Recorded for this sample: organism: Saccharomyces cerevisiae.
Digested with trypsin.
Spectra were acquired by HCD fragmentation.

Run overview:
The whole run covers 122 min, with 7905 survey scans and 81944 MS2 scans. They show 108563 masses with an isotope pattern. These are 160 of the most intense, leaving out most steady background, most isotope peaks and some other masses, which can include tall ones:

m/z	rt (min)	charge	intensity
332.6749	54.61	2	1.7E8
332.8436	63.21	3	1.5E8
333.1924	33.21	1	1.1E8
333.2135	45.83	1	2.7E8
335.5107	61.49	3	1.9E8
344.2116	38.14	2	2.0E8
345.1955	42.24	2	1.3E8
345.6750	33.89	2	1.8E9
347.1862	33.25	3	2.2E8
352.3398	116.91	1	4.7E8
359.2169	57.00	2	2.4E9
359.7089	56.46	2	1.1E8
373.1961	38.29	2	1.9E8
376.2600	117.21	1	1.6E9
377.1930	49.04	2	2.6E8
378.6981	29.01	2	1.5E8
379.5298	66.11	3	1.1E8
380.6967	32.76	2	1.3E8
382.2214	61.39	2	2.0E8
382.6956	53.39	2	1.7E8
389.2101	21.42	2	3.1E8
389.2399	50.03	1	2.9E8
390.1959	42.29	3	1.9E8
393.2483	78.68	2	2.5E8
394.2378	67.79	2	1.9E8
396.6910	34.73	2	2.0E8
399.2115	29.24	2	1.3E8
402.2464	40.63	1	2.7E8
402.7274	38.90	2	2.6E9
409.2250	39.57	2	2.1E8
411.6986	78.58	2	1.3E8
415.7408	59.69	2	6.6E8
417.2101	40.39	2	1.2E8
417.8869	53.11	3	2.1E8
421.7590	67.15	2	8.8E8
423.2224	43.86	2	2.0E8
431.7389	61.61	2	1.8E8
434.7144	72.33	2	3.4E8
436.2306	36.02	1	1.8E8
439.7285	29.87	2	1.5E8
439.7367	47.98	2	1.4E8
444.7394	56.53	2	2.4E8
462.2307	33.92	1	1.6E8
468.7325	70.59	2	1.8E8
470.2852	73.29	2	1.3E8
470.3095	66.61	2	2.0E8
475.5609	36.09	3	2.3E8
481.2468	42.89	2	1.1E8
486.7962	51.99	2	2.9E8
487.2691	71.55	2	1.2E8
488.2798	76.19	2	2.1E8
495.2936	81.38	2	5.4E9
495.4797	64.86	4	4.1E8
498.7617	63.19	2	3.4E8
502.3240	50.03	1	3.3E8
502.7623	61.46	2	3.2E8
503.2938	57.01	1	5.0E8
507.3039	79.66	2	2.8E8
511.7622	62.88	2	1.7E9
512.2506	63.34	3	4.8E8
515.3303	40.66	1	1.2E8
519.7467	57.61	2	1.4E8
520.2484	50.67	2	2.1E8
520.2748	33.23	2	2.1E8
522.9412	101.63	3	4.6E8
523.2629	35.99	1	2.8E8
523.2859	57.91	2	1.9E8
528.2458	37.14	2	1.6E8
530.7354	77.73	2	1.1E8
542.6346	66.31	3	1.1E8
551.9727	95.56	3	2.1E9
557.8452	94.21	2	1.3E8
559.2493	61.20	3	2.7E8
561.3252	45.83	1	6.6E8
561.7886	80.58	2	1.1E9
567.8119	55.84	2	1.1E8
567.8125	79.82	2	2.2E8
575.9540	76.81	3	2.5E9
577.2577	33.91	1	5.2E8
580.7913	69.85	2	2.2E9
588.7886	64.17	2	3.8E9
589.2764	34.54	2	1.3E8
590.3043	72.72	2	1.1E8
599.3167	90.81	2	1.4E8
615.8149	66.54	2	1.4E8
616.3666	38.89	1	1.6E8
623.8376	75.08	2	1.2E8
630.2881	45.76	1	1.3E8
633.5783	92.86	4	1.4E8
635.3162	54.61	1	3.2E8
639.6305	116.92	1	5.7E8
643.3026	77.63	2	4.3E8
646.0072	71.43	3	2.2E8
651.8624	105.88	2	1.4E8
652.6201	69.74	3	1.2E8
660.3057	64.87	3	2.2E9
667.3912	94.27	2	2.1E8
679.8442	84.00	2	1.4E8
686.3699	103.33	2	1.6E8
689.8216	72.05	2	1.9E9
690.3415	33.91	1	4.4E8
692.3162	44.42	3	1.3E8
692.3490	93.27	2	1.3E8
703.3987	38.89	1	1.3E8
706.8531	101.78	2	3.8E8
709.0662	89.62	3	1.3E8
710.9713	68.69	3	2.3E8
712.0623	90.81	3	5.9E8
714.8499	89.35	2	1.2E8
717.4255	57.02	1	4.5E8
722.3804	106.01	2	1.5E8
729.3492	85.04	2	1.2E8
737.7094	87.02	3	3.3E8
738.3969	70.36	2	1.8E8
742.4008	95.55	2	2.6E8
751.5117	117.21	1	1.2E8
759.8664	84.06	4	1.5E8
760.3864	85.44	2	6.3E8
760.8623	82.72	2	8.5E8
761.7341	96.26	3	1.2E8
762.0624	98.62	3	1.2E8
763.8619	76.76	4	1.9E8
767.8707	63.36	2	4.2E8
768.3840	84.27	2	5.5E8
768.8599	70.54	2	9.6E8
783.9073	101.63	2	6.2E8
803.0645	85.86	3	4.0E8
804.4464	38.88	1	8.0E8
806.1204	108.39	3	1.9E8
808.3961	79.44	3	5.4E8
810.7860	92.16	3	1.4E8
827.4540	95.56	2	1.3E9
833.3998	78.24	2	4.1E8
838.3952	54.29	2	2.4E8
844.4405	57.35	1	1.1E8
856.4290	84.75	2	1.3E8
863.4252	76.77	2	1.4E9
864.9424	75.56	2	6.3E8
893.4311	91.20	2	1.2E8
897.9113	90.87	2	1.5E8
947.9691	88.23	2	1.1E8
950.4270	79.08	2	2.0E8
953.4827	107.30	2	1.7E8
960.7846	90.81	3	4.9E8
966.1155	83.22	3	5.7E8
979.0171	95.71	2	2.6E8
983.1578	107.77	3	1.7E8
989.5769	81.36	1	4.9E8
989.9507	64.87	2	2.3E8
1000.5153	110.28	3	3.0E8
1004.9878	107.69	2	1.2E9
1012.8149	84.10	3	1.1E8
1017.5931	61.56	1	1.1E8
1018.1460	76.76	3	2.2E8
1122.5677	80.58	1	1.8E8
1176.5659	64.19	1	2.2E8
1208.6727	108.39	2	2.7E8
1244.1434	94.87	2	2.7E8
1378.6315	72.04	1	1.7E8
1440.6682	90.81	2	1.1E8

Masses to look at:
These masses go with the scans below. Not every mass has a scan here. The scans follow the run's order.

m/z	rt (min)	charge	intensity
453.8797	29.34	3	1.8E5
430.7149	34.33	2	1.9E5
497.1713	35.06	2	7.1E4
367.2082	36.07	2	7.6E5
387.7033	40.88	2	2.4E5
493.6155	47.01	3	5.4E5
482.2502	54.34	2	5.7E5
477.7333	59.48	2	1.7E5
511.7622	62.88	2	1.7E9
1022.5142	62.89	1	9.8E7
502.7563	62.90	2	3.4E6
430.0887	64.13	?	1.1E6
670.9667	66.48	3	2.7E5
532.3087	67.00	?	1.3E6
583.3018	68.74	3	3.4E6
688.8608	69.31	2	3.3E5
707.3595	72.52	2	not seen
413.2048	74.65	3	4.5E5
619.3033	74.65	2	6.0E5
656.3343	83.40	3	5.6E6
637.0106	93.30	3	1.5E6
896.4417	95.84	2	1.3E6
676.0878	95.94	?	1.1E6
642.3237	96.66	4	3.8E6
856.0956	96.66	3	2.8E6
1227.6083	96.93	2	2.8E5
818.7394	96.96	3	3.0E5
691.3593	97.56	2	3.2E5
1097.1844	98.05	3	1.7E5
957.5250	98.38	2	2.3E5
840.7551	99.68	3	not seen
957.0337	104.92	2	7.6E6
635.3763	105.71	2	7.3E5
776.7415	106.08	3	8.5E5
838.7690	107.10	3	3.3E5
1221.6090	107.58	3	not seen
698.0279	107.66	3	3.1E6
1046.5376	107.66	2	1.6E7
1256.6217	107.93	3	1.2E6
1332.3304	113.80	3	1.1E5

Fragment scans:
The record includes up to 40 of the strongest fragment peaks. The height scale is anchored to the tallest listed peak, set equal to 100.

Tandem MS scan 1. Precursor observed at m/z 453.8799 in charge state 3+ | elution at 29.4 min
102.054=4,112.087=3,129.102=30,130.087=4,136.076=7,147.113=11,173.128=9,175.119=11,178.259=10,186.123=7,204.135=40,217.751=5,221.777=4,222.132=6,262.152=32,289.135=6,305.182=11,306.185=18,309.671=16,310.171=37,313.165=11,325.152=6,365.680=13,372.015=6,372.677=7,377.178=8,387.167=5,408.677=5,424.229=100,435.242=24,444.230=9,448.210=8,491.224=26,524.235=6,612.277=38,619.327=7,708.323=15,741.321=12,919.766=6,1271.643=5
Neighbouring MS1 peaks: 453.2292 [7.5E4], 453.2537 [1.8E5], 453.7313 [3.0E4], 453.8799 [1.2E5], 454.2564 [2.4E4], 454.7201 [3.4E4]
Leading candidate: (ac)-RNPSDEKNDSR
ID confidence: more likely than not
Fragment matches: E immonium at 102.054 | R-NH3 immonium at 112.087 | y1 at 175.119 | y2 at 262.152 | b2 at 313.165 | y6-H2O^2 at 365.680 | y3 at 377.178 | precursor-NH3^3 at 448.210 | y4 at 491.224 | y9^2 at 524.235 | b5 at 612.277 | y5 at 619.327 | b6 at 741.321

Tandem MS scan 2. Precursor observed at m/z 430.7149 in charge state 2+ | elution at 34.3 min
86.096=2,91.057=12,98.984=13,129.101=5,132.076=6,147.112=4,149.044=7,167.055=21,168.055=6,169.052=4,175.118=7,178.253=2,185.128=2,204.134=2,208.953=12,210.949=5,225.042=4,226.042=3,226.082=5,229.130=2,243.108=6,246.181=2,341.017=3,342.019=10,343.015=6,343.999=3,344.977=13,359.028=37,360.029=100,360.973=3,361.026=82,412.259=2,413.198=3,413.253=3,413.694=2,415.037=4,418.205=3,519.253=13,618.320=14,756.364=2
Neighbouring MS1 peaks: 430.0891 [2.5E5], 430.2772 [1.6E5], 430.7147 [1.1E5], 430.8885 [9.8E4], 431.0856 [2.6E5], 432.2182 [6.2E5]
Leading candidate: NQVTNER
ID confidence: highly likely
Fragment matches: y1 at 175.118 | b2-NH3 at 226.082 | b2 at 243.108 | y3 at 418.205 | y4 at 519.253 | y5 at 618.320

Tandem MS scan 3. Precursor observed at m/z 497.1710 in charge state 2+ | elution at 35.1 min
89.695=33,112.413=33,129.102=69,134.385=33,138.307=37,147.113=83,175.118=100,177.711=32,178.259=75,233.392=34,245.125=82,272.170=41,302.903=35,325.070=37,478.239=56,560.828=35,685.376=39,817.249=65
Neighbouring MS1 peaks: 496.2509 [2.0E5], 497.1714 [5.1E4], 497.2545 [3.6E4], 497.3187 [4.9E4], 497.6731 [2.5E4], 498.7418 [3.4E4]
Leading candidate: unassigned

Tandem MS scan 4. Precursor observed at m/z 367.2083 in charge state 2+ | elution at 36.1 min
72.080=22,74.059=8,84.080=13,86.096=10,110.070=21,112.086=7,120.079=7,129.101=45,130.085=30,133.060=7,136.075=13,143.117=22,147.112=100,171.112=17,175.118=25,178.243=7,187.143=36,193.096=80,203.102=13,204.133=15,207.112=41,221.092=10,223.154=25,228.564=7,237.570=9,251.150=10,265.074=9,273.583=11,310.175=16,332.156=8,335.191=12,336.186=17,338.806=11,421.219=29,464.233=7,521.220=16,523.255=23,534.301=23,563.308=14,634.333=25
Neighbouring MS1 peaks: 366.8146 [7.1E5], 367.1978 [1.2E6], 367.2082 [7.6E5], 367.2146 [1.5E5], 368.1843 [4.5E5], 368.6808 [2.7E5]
Leading candidate: VAVESTK
ID confidence: almost certain
Fragment matches: V immonium at 72.080 | T immonium at 74.059 | K-NH3 immonium at 84.080 | y1-H2O at 129.101 | y1-NH3 at 130.085 | a2 at 143.117 | y1 at 147.112 | b2 at 171.112 | y3 at 335.191 | y4 at 464.233 | y6 at 634.333

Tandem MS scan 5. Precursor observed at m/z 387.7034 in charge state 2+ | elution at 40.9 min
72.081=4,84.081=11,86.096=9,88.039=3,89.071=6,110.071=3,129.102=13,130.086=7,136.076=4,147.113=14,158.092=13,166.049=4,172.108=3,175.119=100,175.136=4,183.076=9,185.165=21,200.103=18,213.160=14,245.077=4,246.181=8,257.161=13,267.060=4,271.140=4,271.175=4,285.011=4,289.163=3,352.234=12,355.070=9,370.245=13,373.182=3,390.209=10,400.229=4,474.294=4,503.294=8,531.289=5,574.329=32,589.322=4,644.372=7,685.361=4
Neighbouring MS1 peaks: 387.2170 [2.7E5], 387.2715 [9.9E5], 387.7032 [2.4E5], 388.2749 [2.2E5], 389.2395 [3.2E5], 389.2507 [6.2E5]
Leading candidate: NADEVVK
ID confidence: highly likely
Fragment matches: V immonium at 72.081 | K-NH3 immonium at 84.081 | D immonium at 88.039 | y1-H2O at 129.102 | y1-NH3 at 130.086 | y1 at 147.113 | a2 at 158.092 | y2 at 246.181 | y4 at 474.294 | y5 at 589.322

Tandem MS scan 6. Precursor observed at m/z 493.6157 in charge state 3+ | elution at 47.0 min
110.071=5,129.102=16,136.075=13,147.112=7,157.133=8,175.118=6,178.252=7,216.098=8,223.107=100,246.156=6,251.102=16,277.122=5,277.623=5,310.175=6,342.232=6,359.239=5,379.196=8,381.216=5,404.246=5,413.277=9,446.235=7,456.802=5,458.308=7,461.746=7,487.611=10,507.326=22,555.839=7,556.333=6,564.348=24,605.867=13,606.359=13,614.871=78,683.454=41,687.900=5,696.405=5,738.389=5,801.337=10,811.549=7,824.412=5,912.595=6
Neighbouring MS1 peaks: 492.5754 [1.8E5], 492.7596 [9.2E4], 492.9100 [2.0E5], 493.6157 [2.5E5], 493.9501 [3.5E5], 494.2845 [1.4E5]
Leading candidate: SYTNTTKPKVIAR
ID confidence: almost certain
Fragment matches: Y immonium at 136.075 | y1 at 175.118 | TN internal at 216.098 | a2 at 223.107 | y2 at 246.156 | b2 at 251.102 | y6^2 at 342.232 | y3 at 359.239 | y8^2 at 456.802 | y4 at 458.308 | precursor-H2O^3 at 487.611 | y9^2 at 507.326 | y10-NH3^2 at 555.839 | y10^2 at 564.348 | y11-H2O^2 at 605.867 | y11-NH3^2 at 606.359 | y11^2 at 614.871 | y6 at 683.454 | y12^2 at 696.405 | y7 at 811.549 | y8 at 912.595

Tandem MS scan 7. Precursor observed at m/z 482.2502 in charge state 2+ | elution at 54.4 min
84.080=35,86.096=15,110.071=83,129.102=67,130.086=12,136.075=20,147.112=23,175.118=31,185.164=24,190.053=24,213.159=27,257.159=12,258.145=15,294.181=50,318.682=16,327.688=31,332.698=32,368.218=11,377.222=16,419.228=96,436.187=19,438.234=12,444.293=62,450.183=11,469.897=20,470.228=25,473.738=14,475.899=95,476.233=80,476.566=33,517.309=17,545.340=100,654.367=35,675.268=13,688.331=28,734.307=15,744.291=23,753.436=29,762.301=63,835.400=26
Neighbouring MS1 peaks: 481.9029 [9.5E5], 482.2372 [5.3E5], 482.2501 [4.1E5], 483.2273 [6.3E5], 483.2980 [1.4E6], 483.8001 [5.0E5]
Leading candidate: KFSYYQK
ID confidence: highly likely
Fragment matches: K-NH3 immonium at 84.080 | y1-H2O at 129.102 | y1-NH3 at 130.086 | Y immonium at 136.075 | y1 at 147.112 | y2-H2O at 257.159 | y2-NH3 at 258.145 | y3 at 438.234 | precursor-NH3^2 at 473.738 | y5 at 688.331 | y6 at 835.400

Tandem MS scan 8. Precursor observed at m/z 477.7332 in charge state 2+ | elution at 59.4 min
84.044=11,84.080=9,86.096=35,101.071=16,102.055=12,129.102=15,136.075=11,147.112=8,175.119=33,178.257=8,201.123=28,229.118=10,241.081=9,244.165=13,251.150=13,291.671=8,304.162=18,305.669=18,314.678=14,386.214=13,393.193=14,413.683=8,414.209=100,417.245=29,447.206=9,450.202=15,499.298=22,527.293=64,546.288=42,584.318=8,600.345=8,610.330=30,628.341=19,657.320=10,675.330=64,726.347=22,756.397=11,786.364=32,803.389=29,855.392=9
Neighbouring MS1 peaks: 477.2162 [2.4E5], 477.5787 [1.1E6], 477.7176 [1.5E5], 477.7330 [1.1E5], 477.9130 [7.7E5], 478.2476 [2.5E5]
Leading candidate: VEYIC[+71.0371]EK
ID confidence: highly likely
Fragment matches: E-H2O immonium at 84.044 | K-NH3 immonium at 84.080 | L/I immonium at 86.096 | E immonium at 102.055 | y1-H2O at 129.102 | Y immonium at 136.075 | y1 at 147.112 | a2 at 201.123 | b2 at 229.118 | y3 at 450.202 | y5 at 726.347 | y6 at 855.392

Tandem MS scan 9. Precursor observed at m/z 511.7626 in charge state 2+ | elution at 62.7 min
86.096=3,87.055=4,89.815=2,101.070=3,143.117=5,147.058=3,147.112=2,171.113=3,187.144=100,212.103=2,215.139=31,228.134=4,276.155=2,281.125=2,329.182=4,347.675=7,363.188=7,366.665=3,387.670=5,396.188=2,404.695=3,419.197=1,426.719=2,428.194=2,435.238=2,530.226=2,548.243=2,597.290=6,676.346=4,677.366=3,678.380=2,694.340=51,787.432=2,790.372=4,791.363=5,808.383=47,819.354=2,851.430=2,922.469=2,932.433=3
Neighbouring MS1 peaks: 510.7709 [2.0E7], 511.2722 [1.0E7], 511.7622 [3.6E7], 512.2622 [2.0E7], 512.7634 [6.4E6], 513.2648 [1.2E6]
Leading candidate: TLNPSFSEK
ID confidence: almost certain
Fragment matches: L/I immonium at 86.096 | N immonium at 87.055 | y1 at 147.112 | a2 at 187.144 | NP internal at 212.103 | b2 at 215.139 | LN internal at 228.134 | y2 at 276.155 | b3 at 329.182 | y6^2 at 347.675 | y3 at 363.188 | y7^2 at 404.695 | y5 at 597.290 | y6 at 694.340 | y7-H2O at 790.372 | y7-NH3 at 791.363 | y7 at 808.383

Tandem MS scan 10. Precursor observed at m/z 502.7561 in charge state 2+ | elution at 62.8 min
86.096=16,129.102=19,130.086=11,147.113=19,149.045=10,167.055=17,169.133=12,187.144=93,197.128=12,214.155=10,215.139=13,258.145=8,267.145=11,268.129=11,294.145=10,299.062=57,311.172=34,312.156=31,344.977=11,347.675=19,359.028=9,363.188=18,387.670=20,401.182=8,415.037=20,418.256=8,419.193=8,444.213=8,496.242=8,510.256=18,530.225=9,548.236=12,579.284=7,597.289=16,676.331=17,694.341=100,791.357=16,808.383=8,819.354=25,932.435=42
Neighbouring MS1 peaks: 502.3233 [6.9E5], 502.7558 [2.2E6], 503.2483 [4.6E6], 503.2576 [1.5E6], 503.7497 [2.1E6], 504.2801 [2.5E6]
Compared with scan 9, the neutral mass is about 18.01 Da lighter. Recurring here: that scan's y1, y3, y5, y6, y6^2 and y7. Moved by the same mass: that scan's b2 to 197.128, b3 to 311.172.
Leading candidate: T(-h2o)LNPSFSEK
ID confidence: highly likely
Fragment matches: L/I immonium at 86.096 | y1-H2O at 129.102 | y1-NH3 at 130.086 | y1 at 147.113 | a2 at 169.133 | b2 at 197.128 | y2-H2O at 258.145 | b3-NH3 at 294.145 | b3 at 311.172 | y6^2 at 347.675 | y3 at 363.188 | PSFS internal at 419.193 | y4 at 510.256 | PSFSE internal at 548.236 | y5-H2O at 579.284 | y5 at 597.289 | y6-H2O at 676.331 | y6 at 694.341 | y7-NH3 at 791.357 | y7 at 808.383

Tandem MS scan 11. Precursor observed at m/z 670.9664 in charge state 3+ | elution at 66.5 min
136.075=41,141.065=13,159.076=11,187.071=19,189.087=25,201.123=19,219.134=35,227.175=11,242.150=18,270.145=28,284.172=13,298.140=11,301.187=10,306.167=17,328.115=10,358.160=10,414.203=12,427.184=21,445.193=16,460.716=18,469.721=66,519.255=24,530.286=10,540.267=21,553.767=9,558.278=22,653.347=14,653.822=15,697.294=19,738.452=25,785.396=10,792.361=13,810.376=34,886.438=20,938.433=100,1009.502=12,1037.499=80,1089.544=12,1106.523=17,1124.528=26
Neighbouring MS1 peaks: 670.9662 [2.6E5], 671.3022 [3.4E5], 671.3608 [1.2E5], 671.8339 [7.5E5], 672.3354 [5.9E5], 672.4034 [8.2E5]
Leading candidate: unknown

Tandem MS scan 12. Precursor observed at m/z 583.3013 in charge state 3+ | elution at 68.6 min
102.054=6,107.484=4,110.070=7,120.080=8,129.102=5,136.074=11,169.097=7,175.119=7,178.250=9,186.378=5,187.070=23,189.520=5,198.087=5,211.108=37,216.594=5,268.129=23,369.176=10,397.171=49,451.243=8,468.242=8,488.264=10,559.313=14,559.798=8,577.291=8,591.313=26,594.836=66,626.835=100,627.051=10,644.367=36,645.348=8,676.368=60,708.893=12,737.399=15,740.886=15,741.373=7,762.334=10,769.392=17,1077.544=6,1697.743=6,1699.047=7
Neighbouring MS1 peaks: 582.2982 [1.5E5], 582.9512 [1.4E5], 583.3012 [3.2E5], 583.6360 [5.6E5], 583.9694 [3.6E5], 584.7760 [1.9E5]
Leading candidate: LN(-nh3)GEVAERPQHLVM(ox)R
ID confidence: more likely than not
Fragment matches: E immonium at 102.054 | H immonium at 110.070 | y1 at 175.119 | GE internal at 187.070 | b2 at 211.108 | b3 at 268.129 | a4 at 369.176 | b4 at 397.171 | y9-CH4SO^2 at 559.313 | precursor-H2O^3 at 577.291 | y9^2 at 591.313 | y10-CH4SO^2 at 594.836 | y10^2 at 626.835 | y11-CH4SO^2 at 644.367 | y11^2 at 676.368 | y12-CH4SO^2 at 708.893 | y13-CH4SO^2 at 737.399 | y12^2 at 740.886 | y13^2 at 769.392 | b10 at 1077.544

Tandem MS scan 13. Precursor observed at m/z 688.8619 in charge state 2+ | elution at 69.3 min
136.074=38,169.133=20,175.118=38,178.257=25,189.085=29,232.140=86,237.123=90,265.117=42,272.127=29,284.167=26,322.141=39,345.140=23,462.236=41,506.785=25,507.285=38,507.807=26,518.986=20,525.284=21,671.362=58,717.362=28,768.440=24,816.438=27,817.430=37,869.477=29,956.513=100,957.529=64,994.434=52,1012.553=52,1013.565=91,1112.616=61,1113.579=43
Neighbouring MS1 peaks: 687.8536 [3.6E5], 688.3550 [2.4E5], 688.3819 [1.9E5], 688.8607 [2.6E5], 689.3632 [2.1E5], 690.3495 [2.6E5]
Leading candidate: TYGVSTTEIIHR
ID confidence: almost certain
Fragment matches: Y immonium at 136.074 | y1 at 175.118 | a2 at 237.123 | b2 at 265.117 | b3 at 322.141 | y6 at 768.440 | y7 at 869.477 | y8 at 956.513 | y10 at 1112.616

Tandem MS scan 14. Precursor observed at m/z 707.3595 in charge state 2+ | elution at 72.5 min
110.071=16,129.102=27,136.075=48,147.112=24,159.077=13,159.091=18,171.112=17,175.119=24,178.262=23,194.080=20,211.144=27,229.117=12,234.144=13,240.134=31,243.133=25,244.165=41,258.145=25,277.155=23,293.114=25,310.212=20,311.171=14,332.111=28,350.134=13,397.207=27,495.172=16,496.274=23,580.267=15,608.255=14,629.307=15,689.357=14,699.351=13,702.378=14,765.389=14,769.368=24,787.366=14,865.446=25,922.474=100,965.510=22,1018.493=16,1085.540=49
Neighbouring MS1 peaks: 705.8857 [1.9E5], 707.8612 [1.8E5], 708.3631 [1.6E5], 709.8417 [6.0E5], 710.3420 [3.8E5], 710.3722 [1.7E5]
Leading candidate: GLSAYGYQQVATR
ID confidence: almost certain
Fragment matches: Y immonium at 136.075 | b2 at 171.112 | y1 at 175.119 | b3-H2O at 240.134 | b3 at 258.145 | b4-H2O at 311.171 | y6 at 702.378 | y7 at 865.446 | y8 at 922.474 | y9 at 1085.540

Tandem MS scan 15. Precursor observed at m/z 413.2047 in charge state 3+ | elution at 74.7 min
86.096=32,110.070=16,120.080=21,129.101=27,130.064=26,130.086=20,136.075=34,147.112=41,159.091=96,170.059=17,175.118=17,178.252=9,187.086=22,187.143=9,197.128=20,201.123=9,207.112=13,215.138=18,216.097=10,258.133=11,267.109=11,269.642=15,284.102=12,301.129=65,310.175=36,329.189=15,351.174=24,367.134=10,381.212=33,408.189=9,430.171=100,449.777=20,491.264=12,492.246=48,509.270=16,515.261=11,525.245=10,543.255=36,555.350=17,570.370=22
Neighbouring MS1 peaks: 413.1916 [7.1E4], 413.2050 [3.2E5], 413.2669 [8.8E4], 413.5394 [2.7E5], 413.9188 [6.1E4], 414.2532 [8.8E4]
Leading candidate: YHEIWQAYK
ID confidence: almost certain
Fragment matches: L/I immonium at 86.096 | H immonium at 110.070 | y1-H2O at 129.101 | y1-NH3 at 130.086 | Y immonium at 136.075 | y1 at 147.112 | W immonium at 159.091 | HE internal at 267.109 | b2 at 301.129 | y2 at 310.175 | y3 at 381.212 | b3 at 430.171 | y4-NH3 at 492.246 | y4 at 509.270 | a4 at 515.261 | b4-H2O at 525.245 | b4 at 543.255

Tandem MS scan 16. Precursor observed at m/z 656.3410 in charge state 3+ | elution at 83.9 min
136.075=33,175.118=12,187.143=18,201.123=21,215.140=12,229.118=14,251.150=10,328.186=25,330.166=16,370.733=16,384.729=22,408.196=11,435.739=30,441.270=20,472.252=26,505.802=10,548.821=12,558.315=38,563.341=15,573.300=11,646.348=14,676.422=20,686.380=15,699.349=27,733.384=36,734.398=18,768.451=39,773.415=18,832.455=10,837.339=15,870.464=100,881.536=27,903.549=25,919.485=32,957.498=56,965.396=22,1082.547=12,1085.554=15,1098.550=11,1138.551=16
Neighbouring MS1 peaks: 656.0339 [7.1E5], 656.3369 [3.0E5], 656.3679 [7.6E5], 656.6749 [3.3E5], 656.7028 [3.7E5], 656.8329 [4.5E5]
Leading candidate: KNNSDYDQVNLLTTTIK
ID confidence: highly likely
Fragment matches: Y immonium at 136.075 | y5 at 563.341 | y6 at 676.422 | b7 at 837.339 | y8 at 903.549 | b8 at 965.396
Probably co-isolated: HLHGLPILQSPSLTPAER, 3+, precursor 656.03. Ions: y1 at 175.118 | b2 at 251.150 | y4 at 472.252 | b5 at 558.315 | y5 at 573.300 | y6 at 686.380 | b7 at 768.451 | y7 at 773.415 | y8 at 870.464 | b8 at 881.536 | y9 at 957.498 | y10 at 1085.554

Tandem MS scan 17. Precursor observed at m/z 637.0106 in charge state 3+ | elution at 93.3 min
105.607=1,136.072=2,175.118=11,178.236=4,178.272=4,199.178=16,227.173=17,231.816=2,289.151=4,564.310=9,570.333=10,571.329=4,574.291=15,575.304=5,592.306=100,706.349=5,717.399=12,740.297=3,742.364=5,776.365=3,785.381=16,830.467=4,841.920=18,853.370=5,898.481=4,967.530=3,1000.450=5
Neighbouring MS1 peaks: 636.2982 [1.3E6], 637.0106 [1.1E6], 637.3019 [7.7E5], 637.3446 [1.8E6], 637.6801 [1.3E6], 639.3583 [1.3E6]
Leading candidate: ILISAAEEDHIFPANLR
ID confidence: almost certain
Fragment matches: y1 at 175.118 | a2 at 199.178 | b2 at 227.173 | y5 at 570.333 | y12^2 at 706.349 | y6 at 717.399 | y14^2 at 785.381 | y15^2 at 841.920 | y8 at 967.530

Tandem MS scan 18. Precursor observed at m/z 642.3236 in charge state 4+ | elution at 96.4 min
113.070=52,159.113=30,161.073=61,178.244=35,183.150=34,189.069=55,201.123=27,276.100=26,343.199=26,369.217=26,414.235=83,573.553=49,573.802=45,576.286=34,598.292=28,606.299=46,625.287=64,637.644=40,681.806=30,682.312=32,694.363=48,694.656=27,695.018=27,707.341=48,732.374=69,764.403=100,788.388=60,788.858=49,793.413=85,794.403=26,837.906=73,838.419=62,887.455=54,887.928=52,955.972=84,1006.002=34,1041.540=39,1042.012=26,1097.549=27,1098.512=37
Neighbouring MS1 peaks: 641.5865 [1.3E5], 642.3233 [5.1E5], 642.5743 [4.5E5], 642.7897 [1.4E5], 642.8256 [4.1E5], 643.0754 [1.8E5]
Leading candidate: GMSPLAVHVVNVLGGREEDGWSEK
ID confidence: highly likely
Fragment matches: a2 at 161.073 | b2 at 189.069 | b3 at 276.100 | SPLA internal at 369.217 | y21^4 at 573.553 | y21^4 13C at 573.802 | y5 at 606.299 | y11^2 at 625.287 | y17^3 at 637.644 | y12^2 at 681.806 | y12^2 13C at 682.312 | y19^3 at 694.363 | y21^3 at 764.403 | y14^2 at 788.388 | b8 at 793.413 | y15^2 at 837.906 | y16^2 at 887.455 | y17^2 at 955.972 | y20^2 at 1097.549

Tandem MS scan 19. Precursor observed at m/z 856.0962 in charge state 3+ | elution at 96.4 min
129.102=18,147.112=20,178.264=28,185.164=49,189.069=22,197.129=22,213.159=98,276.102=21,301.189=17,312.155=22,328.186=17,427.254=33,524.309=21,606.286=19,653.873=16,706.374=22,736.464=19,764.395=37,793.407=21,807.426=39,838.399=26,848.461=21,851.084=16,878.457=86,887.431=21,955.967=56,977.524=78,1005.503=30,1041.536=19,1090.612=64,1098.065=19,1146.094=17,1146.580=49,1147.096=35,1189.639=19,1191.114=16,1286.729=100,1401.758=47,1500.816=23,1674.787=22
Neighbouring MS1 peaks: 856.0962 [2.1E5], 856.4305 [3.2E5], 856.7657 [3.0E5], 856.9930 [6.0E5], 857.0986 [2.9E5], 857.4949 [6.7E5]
The same neutral mass as scan 18, in a different charge state and at about the same time. Shared peaks include scan 18's b2, b3, b8, y5, y17^2 and y21^3.
Leading candidate: GMSPLAVHVVNVLGGREEDGWSEK
ID confidence: highly likely
Fragment matches: y1-H2O at 129.102 | y1 at 147.112 | b2 at 189.069 | b3 at 276.102 | y5 at 606.286 | y21^3 at 764.395 | b8 at 793.407 | y16^2 at 887.431 | y17^2 at 955.967 | y18^2 at 1005.503 | y21^2 at 1146.094 | y15 at 1674.787
Probably co-isolated: LVVDPVLVATSGSSLAGK, 2+, precursor 856.99. Ions: b2 at 213.159 | b4 at 427.254 | b5 at 524.309 | y8 at 706.374 | y10 at 878.457 | y11 at 977.524 | y12 at 1090.612 | y14 at 1286.729 | y15 at 1401.758 | y16 at 1500.816

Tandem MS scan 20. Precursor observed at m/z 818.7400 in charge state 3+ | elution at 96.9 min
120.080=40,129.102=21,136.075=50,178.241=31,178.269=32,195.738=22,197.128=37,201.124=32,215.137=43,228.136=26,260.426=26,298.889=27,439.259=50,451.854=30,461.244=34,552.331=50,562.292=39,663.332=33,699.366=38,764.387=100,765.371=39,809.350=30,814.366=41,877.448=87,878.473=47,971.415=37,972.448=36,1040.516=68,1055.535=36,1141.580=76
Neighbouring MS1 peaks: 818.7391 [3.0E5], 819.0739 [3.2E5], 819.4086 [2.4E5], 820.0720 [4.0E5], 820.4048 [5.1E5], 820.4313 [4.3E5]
Leading candidate: PVIEINDQEQFTYLTTTAAGDK
ID confidence: highly likely
Fragment matches: F immonium at 120.080 | y1-H2O at 129.102 | Y immonium at 136.075 | b2 at 197.128 | IN internal at 228.136 | b4 at 439.259 | y5 at 461.244 | b5 at 552.331 | y6 at 562.292 | y7 at 663.332 | y8 at 764.387 | y9 at 877.448 | y10 at 1040.516 | y11 at 1141.580

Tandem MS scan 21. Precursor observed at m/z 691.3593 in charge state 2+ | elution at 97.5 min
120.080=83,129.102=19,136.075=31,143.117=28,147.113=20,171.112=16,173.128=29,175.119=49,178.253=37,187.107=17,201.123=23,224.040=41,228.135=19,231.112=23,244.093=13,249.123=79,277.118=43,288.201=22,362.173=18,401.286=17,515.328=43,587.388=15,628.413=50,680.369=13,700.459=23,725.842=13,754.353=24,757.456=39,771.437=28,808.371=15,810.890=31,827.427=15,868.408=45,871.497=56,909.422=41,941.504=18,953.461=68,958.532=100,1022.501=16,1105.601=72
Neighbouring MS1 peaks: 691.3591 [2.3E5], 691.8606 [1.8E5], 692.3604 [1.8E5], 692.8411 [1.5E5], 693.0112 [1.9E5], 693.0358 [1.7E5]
Leading candidate: EFFSNEINIIR
ID confidence: almost certain
Fragment matches: F immonium at 120.080 | y1 at 175.119 | IN internal at 228.135 | NE internal at 244.093 | a2 at 249.123 | b2 at 277.118 | y2 at 288.201 | y3 at 401.286 | y4 at 515.328 | y5 at 628.413 | y6 at 757.456 | y7 at 871.497 | y8-NH3 at 941.504 | y8 at 958.532 | y9 at 1105.601

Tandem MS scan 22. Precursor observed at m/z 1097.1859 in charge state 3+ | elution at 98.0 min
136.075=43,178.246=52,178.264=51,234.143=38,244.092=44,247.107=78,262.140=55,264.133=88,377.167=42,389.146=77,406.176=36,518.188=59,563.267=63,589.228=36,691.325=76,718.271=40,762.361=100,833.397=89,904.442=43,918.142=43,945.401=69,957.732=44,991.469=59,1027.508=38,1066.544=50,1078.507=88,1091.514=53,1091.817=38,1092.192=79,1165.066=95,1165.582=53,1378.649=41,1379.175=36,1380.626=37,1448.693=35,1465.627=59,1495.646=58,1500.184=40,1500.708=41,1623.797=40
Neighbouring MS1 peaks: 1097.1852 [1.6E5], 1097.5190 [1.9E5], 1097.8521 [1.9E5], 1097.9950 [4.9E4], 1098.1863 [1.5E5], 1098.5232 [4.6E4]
Leading candidate: QYNEAEQVYLSLLDKDSSQSSAAAGASVDDK
ID confidence: highly likely
Fragment matches: Y immonium at 136.075 | NE internal at 244.092 | y2 at 262.140 | a2 at 264.133 | y3 at 377.167 | b3-NH3 at 389.146 | b3 at 406.176 | b4-NH3 at 518.188 | y5 at 563.267 | b5-NH3 at 589.228 | y7 at 691.325 | b6-NH3 at 718.271 | y8 at 762.361 | y9 at 833.397 | y10 at 904.442 | b8-NH3 at 945.401 | y11 at 991.469 | y12 at 1078.507 | precursor-NH3^3 at 1091.514 | y15 at 1380.626 | b28-NH3^2 at 1448.693 | y16 at 1495.646

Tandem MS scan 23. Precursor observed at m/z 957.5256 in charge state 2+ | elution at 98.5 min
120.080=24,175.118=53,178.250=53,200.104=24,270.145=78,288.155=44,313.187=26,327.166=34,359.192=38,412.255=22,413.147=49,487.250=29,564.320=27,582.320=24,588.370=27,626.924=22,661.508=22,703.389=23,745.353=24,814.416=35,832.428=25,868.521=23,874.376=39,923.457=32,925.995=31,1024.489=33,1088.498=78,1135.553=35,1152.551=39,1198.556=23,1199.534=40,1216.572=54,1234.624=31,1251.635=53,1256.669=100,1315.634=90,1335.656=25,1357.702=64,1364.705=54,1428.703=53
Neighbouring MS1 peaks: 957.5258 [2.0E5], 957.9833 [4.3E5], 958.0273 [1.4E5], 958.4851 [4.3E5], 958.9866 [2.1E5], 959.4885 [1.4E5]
Leading candidate: LSGSIVTPLDVEN(deam)SLLQK
ID confidence: highly likely
Fragment matches: b4-H2O at 327.166 | y5 at 588.370 | y6 at 703.389 | y7-H2O at 814.416 | y7 at 832.428 | b9 at 868.521 | y11 at 1256.669 | y12 at 1357.702

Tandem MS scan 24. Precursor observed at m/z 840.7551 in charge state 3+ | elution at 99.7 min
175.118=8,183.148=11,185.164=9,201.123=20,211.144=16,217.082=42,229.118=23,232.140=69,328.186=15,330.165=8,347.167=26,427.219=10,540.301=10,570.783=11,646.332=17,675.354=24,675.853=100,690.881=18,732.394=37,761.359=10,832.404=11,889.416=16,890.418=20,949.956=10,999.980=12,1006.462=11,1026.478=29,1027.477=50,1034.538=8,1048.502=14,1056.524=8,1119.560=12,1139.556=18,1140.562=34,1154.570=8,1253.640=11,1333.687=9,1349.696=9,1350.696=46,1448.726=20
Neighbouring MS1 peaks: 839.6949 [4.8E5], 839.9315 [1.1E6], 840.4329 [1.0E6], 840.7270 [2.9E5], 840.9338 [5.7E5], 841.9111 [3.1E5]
Leading candidate: VLFLEDDDLAHIYDGELHIHR
ID confidence: highly likely
Fragment matches: y1 at 175.118 | a2 at 185.164 | b7 at 832.404 | b18^2 at 1048.502 | y9 at 1139.556

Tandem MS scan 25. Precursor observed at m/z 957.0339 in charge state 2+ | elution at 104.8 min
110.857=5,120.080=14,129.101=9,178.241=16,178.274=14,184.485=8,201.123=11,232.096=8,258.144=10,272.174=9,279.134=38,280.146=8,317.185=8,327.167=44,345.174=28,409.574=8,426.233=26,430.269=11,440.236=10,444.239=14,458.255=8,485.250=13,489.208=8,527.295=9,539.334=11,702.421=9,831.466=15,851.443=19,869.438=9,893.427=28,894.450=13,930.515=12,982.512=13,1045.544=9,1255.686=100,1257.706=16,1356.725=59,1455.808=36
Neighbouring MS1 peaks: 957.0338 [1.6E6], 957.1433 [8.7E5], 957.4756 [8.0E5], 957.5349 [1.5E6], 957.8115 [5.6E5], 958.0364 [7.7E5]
Compared with scan 23, this peptide measures about 0.98 Da lighter. Moved by the same mass: scan 23's y6 to 702.421, y11 to 1255.686, y12 to 1356.725.
Leading candidate: LSGSIVTPLDVENSLLQK
ID confidence: almost certain
Fragment matches: y1-H2O at 129.101 | b2 at 201.123 | b3 at 258.144 | b4-H2O at 327.167 | b4 at 345.174 | b5 at 458.255 | y6 at 702.421 | y7 at 831.466 | y8 at 930.515 | y9 at 1045.544 | y11 at 1255.686 | y12 at 1356.725 | y13 at 1455.808

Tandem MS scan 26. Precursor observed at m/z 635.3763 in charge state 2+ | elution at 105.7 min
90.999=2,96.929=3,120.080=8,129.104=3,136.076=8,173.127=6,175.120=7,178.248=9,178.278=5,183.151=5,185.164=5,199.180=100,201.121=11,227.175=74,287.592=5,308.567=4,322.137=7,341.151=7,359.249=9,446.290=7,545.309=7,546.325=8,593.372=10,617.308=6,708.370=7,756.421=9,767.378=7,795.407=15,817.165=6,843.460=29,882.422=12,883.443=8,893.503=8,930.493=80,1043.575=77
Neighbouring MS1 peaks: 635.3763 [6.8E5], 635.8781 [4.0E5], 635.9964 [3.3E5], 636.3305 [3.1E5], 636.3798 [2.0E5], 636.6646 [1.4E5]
Leading candidate: LLISSYFSIVK
ID confidence: almost certain
Fragment matches: F immonium at 120.080 | y1-H2O at 129.104 | Y immonium at 136.076 | IS-CO internal at 173.127 | a2 at 199.180 | IS internal at 201.121 | b2 at 227.175 | y6 at 756.421 | y7 at 843.460 | y8 at 930.493 | y9 at 1043.575

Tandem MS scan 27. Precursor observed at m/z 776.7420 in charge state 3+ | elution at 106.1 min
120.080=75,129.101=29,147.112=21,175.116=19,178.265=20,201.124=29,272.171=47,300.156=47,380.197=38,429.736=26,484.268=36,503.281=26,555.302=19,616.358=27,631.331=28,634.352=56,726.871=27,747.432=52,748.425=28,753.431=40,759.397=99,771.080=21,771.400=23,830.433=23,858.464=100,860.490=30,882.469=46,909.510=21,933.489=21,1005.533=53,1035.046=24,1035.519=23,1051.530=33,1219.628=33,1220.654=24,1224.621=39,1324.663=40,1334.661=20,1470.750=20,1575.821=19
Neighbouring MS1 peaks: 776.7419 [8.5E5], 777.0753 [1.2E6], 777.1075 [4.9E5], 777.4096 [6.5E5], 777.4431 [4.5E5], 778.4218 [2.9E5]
Leading candidate: RVNNFQVFVDNIEHLENLK
ID confidence: almost certain
Fragment matches: b2-NH3^2 at 120.080 | y1-H2O at 129.101 | y1 at 147.112 | b6^2 at 380.197 | b7^2 at 429.736 | b4 at 484.268 | y4 at 503.281 | y9^2 at 555.302 | y5 at 616.358 | b5 at 631.331 | y12-H2O^2 at 726.871 | y6 at 753.431 | b6 at 759.397 | precursor-NH3^3 at 771.080 | b7 at 858.464 | y7 at 882.469 | b8 at 1005.533 | b10 at 1219.628 | y10 at 1224.621 | y12 at 1470.750 | b13 at 1575.821

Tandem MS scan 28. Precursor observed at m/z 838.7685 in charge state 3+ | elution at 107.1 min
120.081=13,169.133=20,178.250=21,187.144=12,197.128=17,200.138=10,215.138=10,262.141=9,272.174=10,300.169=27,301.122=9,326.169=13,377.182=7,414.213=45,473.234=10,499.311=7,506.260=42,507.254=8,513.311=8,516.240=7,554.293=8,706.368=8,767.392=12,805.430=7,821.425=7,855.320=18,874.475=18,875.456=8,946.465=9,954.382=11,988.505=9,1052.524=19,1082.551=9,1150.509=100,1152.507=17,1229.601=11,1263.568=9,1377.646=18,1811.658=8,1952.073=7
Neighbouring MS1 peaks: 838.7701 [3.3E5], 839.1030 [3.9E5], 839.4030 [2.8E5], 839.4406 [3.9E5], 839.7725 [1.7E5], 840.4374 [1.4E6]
Leading candidate: ITPVEFEEQLVFHAPASIPFDK
ID confidence: highly likely
Fragment matches: F immonium at 120.081 | a2 at 187.144 | b2-H2O at 197.128 | b2 at 215.138 | y2 at 262.141 | PVE internal at 326.169 | y4 at 506.260 | y6 at 706.368 | y20^3 at 767.392 | y8 at 874.475 | y18^2 at 1052.524 | y10 at 1082.551

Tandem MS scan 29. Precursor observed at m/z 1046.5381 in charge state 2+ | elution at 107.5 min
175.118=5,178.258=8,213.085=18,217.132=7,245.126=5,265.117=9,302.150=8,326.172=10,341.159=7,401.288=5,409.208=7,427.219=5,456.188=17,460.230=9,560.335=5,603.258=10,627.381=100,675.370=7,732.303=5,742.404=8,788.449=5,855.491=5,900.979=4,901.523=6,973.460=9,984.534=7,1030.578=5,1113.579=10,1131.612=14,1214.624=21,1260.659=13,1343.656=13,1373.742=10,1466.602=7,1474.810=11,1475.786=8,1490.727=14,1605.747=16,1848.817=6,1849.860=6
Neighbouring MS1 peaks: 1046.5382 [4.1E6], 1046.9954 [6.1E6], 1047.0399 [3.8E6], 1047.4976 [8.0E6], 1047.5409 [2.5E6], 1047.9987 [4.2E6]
Leading candidate: EYPDLTLETELIDNSVLK
ID confidence: almost certain
Fragment matches: a2 at 265.117 | y5 at 560.335 | y6 at 675.370 | y7 at 788.449 | y8 at 901.523 | y9 at 1030.578 | y10 at 1131.612 | y11 at 1260.659 | y12 at 1373.742 | y13 at 1474.810

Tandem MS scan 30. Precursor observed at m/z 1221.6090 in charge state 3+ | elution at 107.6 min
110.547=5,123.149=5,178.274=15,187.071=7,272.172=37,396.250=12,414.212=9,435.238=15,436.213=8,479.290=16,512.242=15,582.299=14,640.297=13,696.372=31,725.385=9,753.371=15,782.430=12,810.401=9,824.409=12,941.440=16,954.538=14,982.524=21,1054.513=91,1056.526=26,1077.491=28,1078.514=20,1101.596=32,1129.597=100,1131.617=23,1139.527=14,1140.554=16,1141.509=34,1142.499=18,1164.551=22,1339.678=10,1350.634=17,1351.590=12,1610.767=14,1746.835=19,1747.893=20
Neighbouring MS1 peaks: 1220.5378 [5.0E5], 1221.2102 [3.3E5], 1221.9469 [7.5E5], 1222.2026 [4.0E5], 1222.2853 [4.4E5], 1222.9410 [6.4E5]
Leading candidate: unassigned

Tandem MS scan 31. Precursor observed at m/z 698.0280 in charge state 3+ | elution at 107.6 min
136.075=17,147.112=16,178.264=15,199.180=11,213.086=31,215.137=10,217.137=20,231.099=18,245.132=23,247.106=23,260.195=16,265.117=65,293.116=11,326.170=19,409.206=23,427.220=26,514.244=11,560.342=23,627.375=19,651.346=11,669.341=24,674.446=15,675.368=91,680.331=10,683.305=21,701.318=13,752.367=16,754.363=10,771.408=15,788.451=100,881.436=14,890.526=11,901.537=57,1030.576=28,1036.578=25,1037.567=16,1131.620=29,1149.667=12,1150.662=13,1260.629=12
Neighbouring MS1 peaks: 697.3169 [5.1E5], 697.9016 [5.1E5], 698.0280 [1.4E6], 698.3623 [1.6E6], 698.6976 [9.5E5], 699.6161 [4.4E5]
The same neutral mass as scan 29, at another charge and at about the same time. Recurring here: that scan's y5, y6, y7, y8, y9 and y10.
Leading candidate: EYPDLTLETELIDNSVLK
ID confidence: almost certain
Fragment matches: Y immonium at 136.075 | y1 at 147.112 | PD internal at 213.086 | y4-NH3^2 at 215.137 | ET internal at 231.099 | y2 at 260.195 | a2 at 265.117 | b2 at 293.116 | PDL internal at 326.170 | PDLT internal at 427.220 | y5 at 560.342 | PDLTLE internal at 669.341 | y6 at 675.368 | b6-H2O at 701.318 | y7 at 788.451 | y8 at 901.537 | y9 at 1030.576 | y10 at 1131.620

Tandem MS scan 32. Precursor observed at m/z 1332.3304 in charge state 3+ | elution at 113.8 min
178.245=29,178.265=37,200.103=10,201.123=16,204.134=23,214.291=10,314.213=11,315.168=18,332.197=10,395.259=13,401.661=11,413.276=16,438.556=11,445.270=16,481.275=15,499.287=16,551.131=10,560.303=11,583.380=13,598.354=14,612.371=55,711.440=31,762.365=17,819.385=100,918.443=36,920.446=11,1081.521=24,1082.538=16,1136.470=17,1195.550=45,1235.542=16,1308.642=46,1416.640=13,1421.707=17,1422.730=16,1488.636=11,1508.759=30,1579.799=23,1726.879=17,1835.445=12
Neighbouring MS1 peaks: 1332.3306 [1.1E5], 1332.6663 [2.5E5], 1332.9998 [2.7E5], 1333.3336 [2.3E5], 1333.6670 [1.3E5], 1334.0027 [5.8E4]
Leading candidate: VAQSLIVPTNTGNM(ox)YTASVYAAFASLLNYVGSDDLQGK
ID confidence: highly likely
Fragment matches: AQ internal at 200.103 | SL internal at 201.123 | y2 at 204.134 | y3-NH3 at 315.168 | y3 at 332.197 | SLIV internal at 413.276 | y4 at 445.270 | b5-H2O at 481.275 | b5 at 499.287 | y5 at 560.303 | b6 at 612.371 | b7 at 711.440 | y7 at 762.365 | y8 at 819.385 | y9 at 918.443 | y10 at 1081.521 | y11 at 1195.550 | y12 at 1308.642 | y13 at 1421.707 | y14 at 1508.759 | y15 at 1579.799 | y16 at 1726.879

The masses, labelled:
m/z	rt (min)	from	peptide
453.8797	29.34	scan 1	(ac)-RNPSDEKNDSR (uncertain)
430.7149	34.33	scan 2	NQVTNER
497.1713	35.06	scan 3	no label
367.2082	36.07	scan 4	VAVESTK
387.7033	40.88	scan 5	NADEVVK
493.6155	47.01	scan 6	SYTNTTKPKVIAR
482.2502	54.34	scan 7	KFSYYQK
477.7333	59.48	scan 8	VEYIC[+71.0371]EK
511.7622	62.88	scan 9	TLNPSFSEK
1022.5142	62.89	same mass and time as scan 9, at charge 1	TLNPSFSEK
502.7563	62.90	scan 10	T(-h2o)LNPSFSEK
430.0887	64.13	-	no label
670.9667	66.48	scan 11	no label
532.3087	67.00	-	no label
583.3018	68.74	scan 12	LN(-nh3)GEVAERPQHLVM(ox)R (uncertain)
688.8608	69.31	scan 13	TYGVSTTEIIHR
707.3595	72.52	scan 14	GLSAYGYQQVATR
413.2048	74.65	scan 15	YHEIWQAYK
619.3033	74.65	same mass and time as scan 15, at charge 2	YHEIWQAYK
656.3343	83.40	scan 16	KNNSDYDQVNLLTTTIK
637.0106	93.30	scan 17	ILISAAEEDHIFPANLR
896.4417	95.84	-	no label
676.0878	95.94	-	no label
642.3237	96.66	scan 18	GMSPLAVHVVNVLGGREEDGWSEK
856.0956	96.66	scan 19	GMSPLAVHVVNVLGGREEDGWSEK
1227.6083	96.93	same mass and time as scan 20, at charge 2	PVIEINDQEQFTYLTTTAAGDK
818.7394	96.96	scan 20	PVIEINDQEQFTYLTTTAAGDK
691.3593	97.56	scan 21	EFFSNEINIIR
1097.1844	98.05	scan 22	QYNEAEQVYLSLLDKDSSQSSAAAGASVDDK
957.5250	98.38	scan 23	LSGSIVTPLDVEN(deam)SLLQK
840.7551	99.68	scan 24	VLFLEDDDLAHIYDGELHIHR
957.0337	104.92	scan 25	LSGSIVTPLDVENSLLQK
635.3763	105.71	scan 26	LLISSYFSIVK
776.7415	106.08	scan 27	RVNNFQVFVDNIEHLENLK
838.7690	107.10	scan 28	ITPVEFEEQLVFHAPASIPFDK
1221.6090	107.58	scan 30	no label
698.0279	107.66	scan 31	EYPDLTLETELIDNSVLK
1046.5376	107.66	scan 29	EYPDLTLETELIDNSVLK
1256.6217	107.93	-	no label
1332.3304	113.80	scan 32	VAQSLIVPTNTGNM(ox)YTASVYAAFASLLNYVGSDDLQGK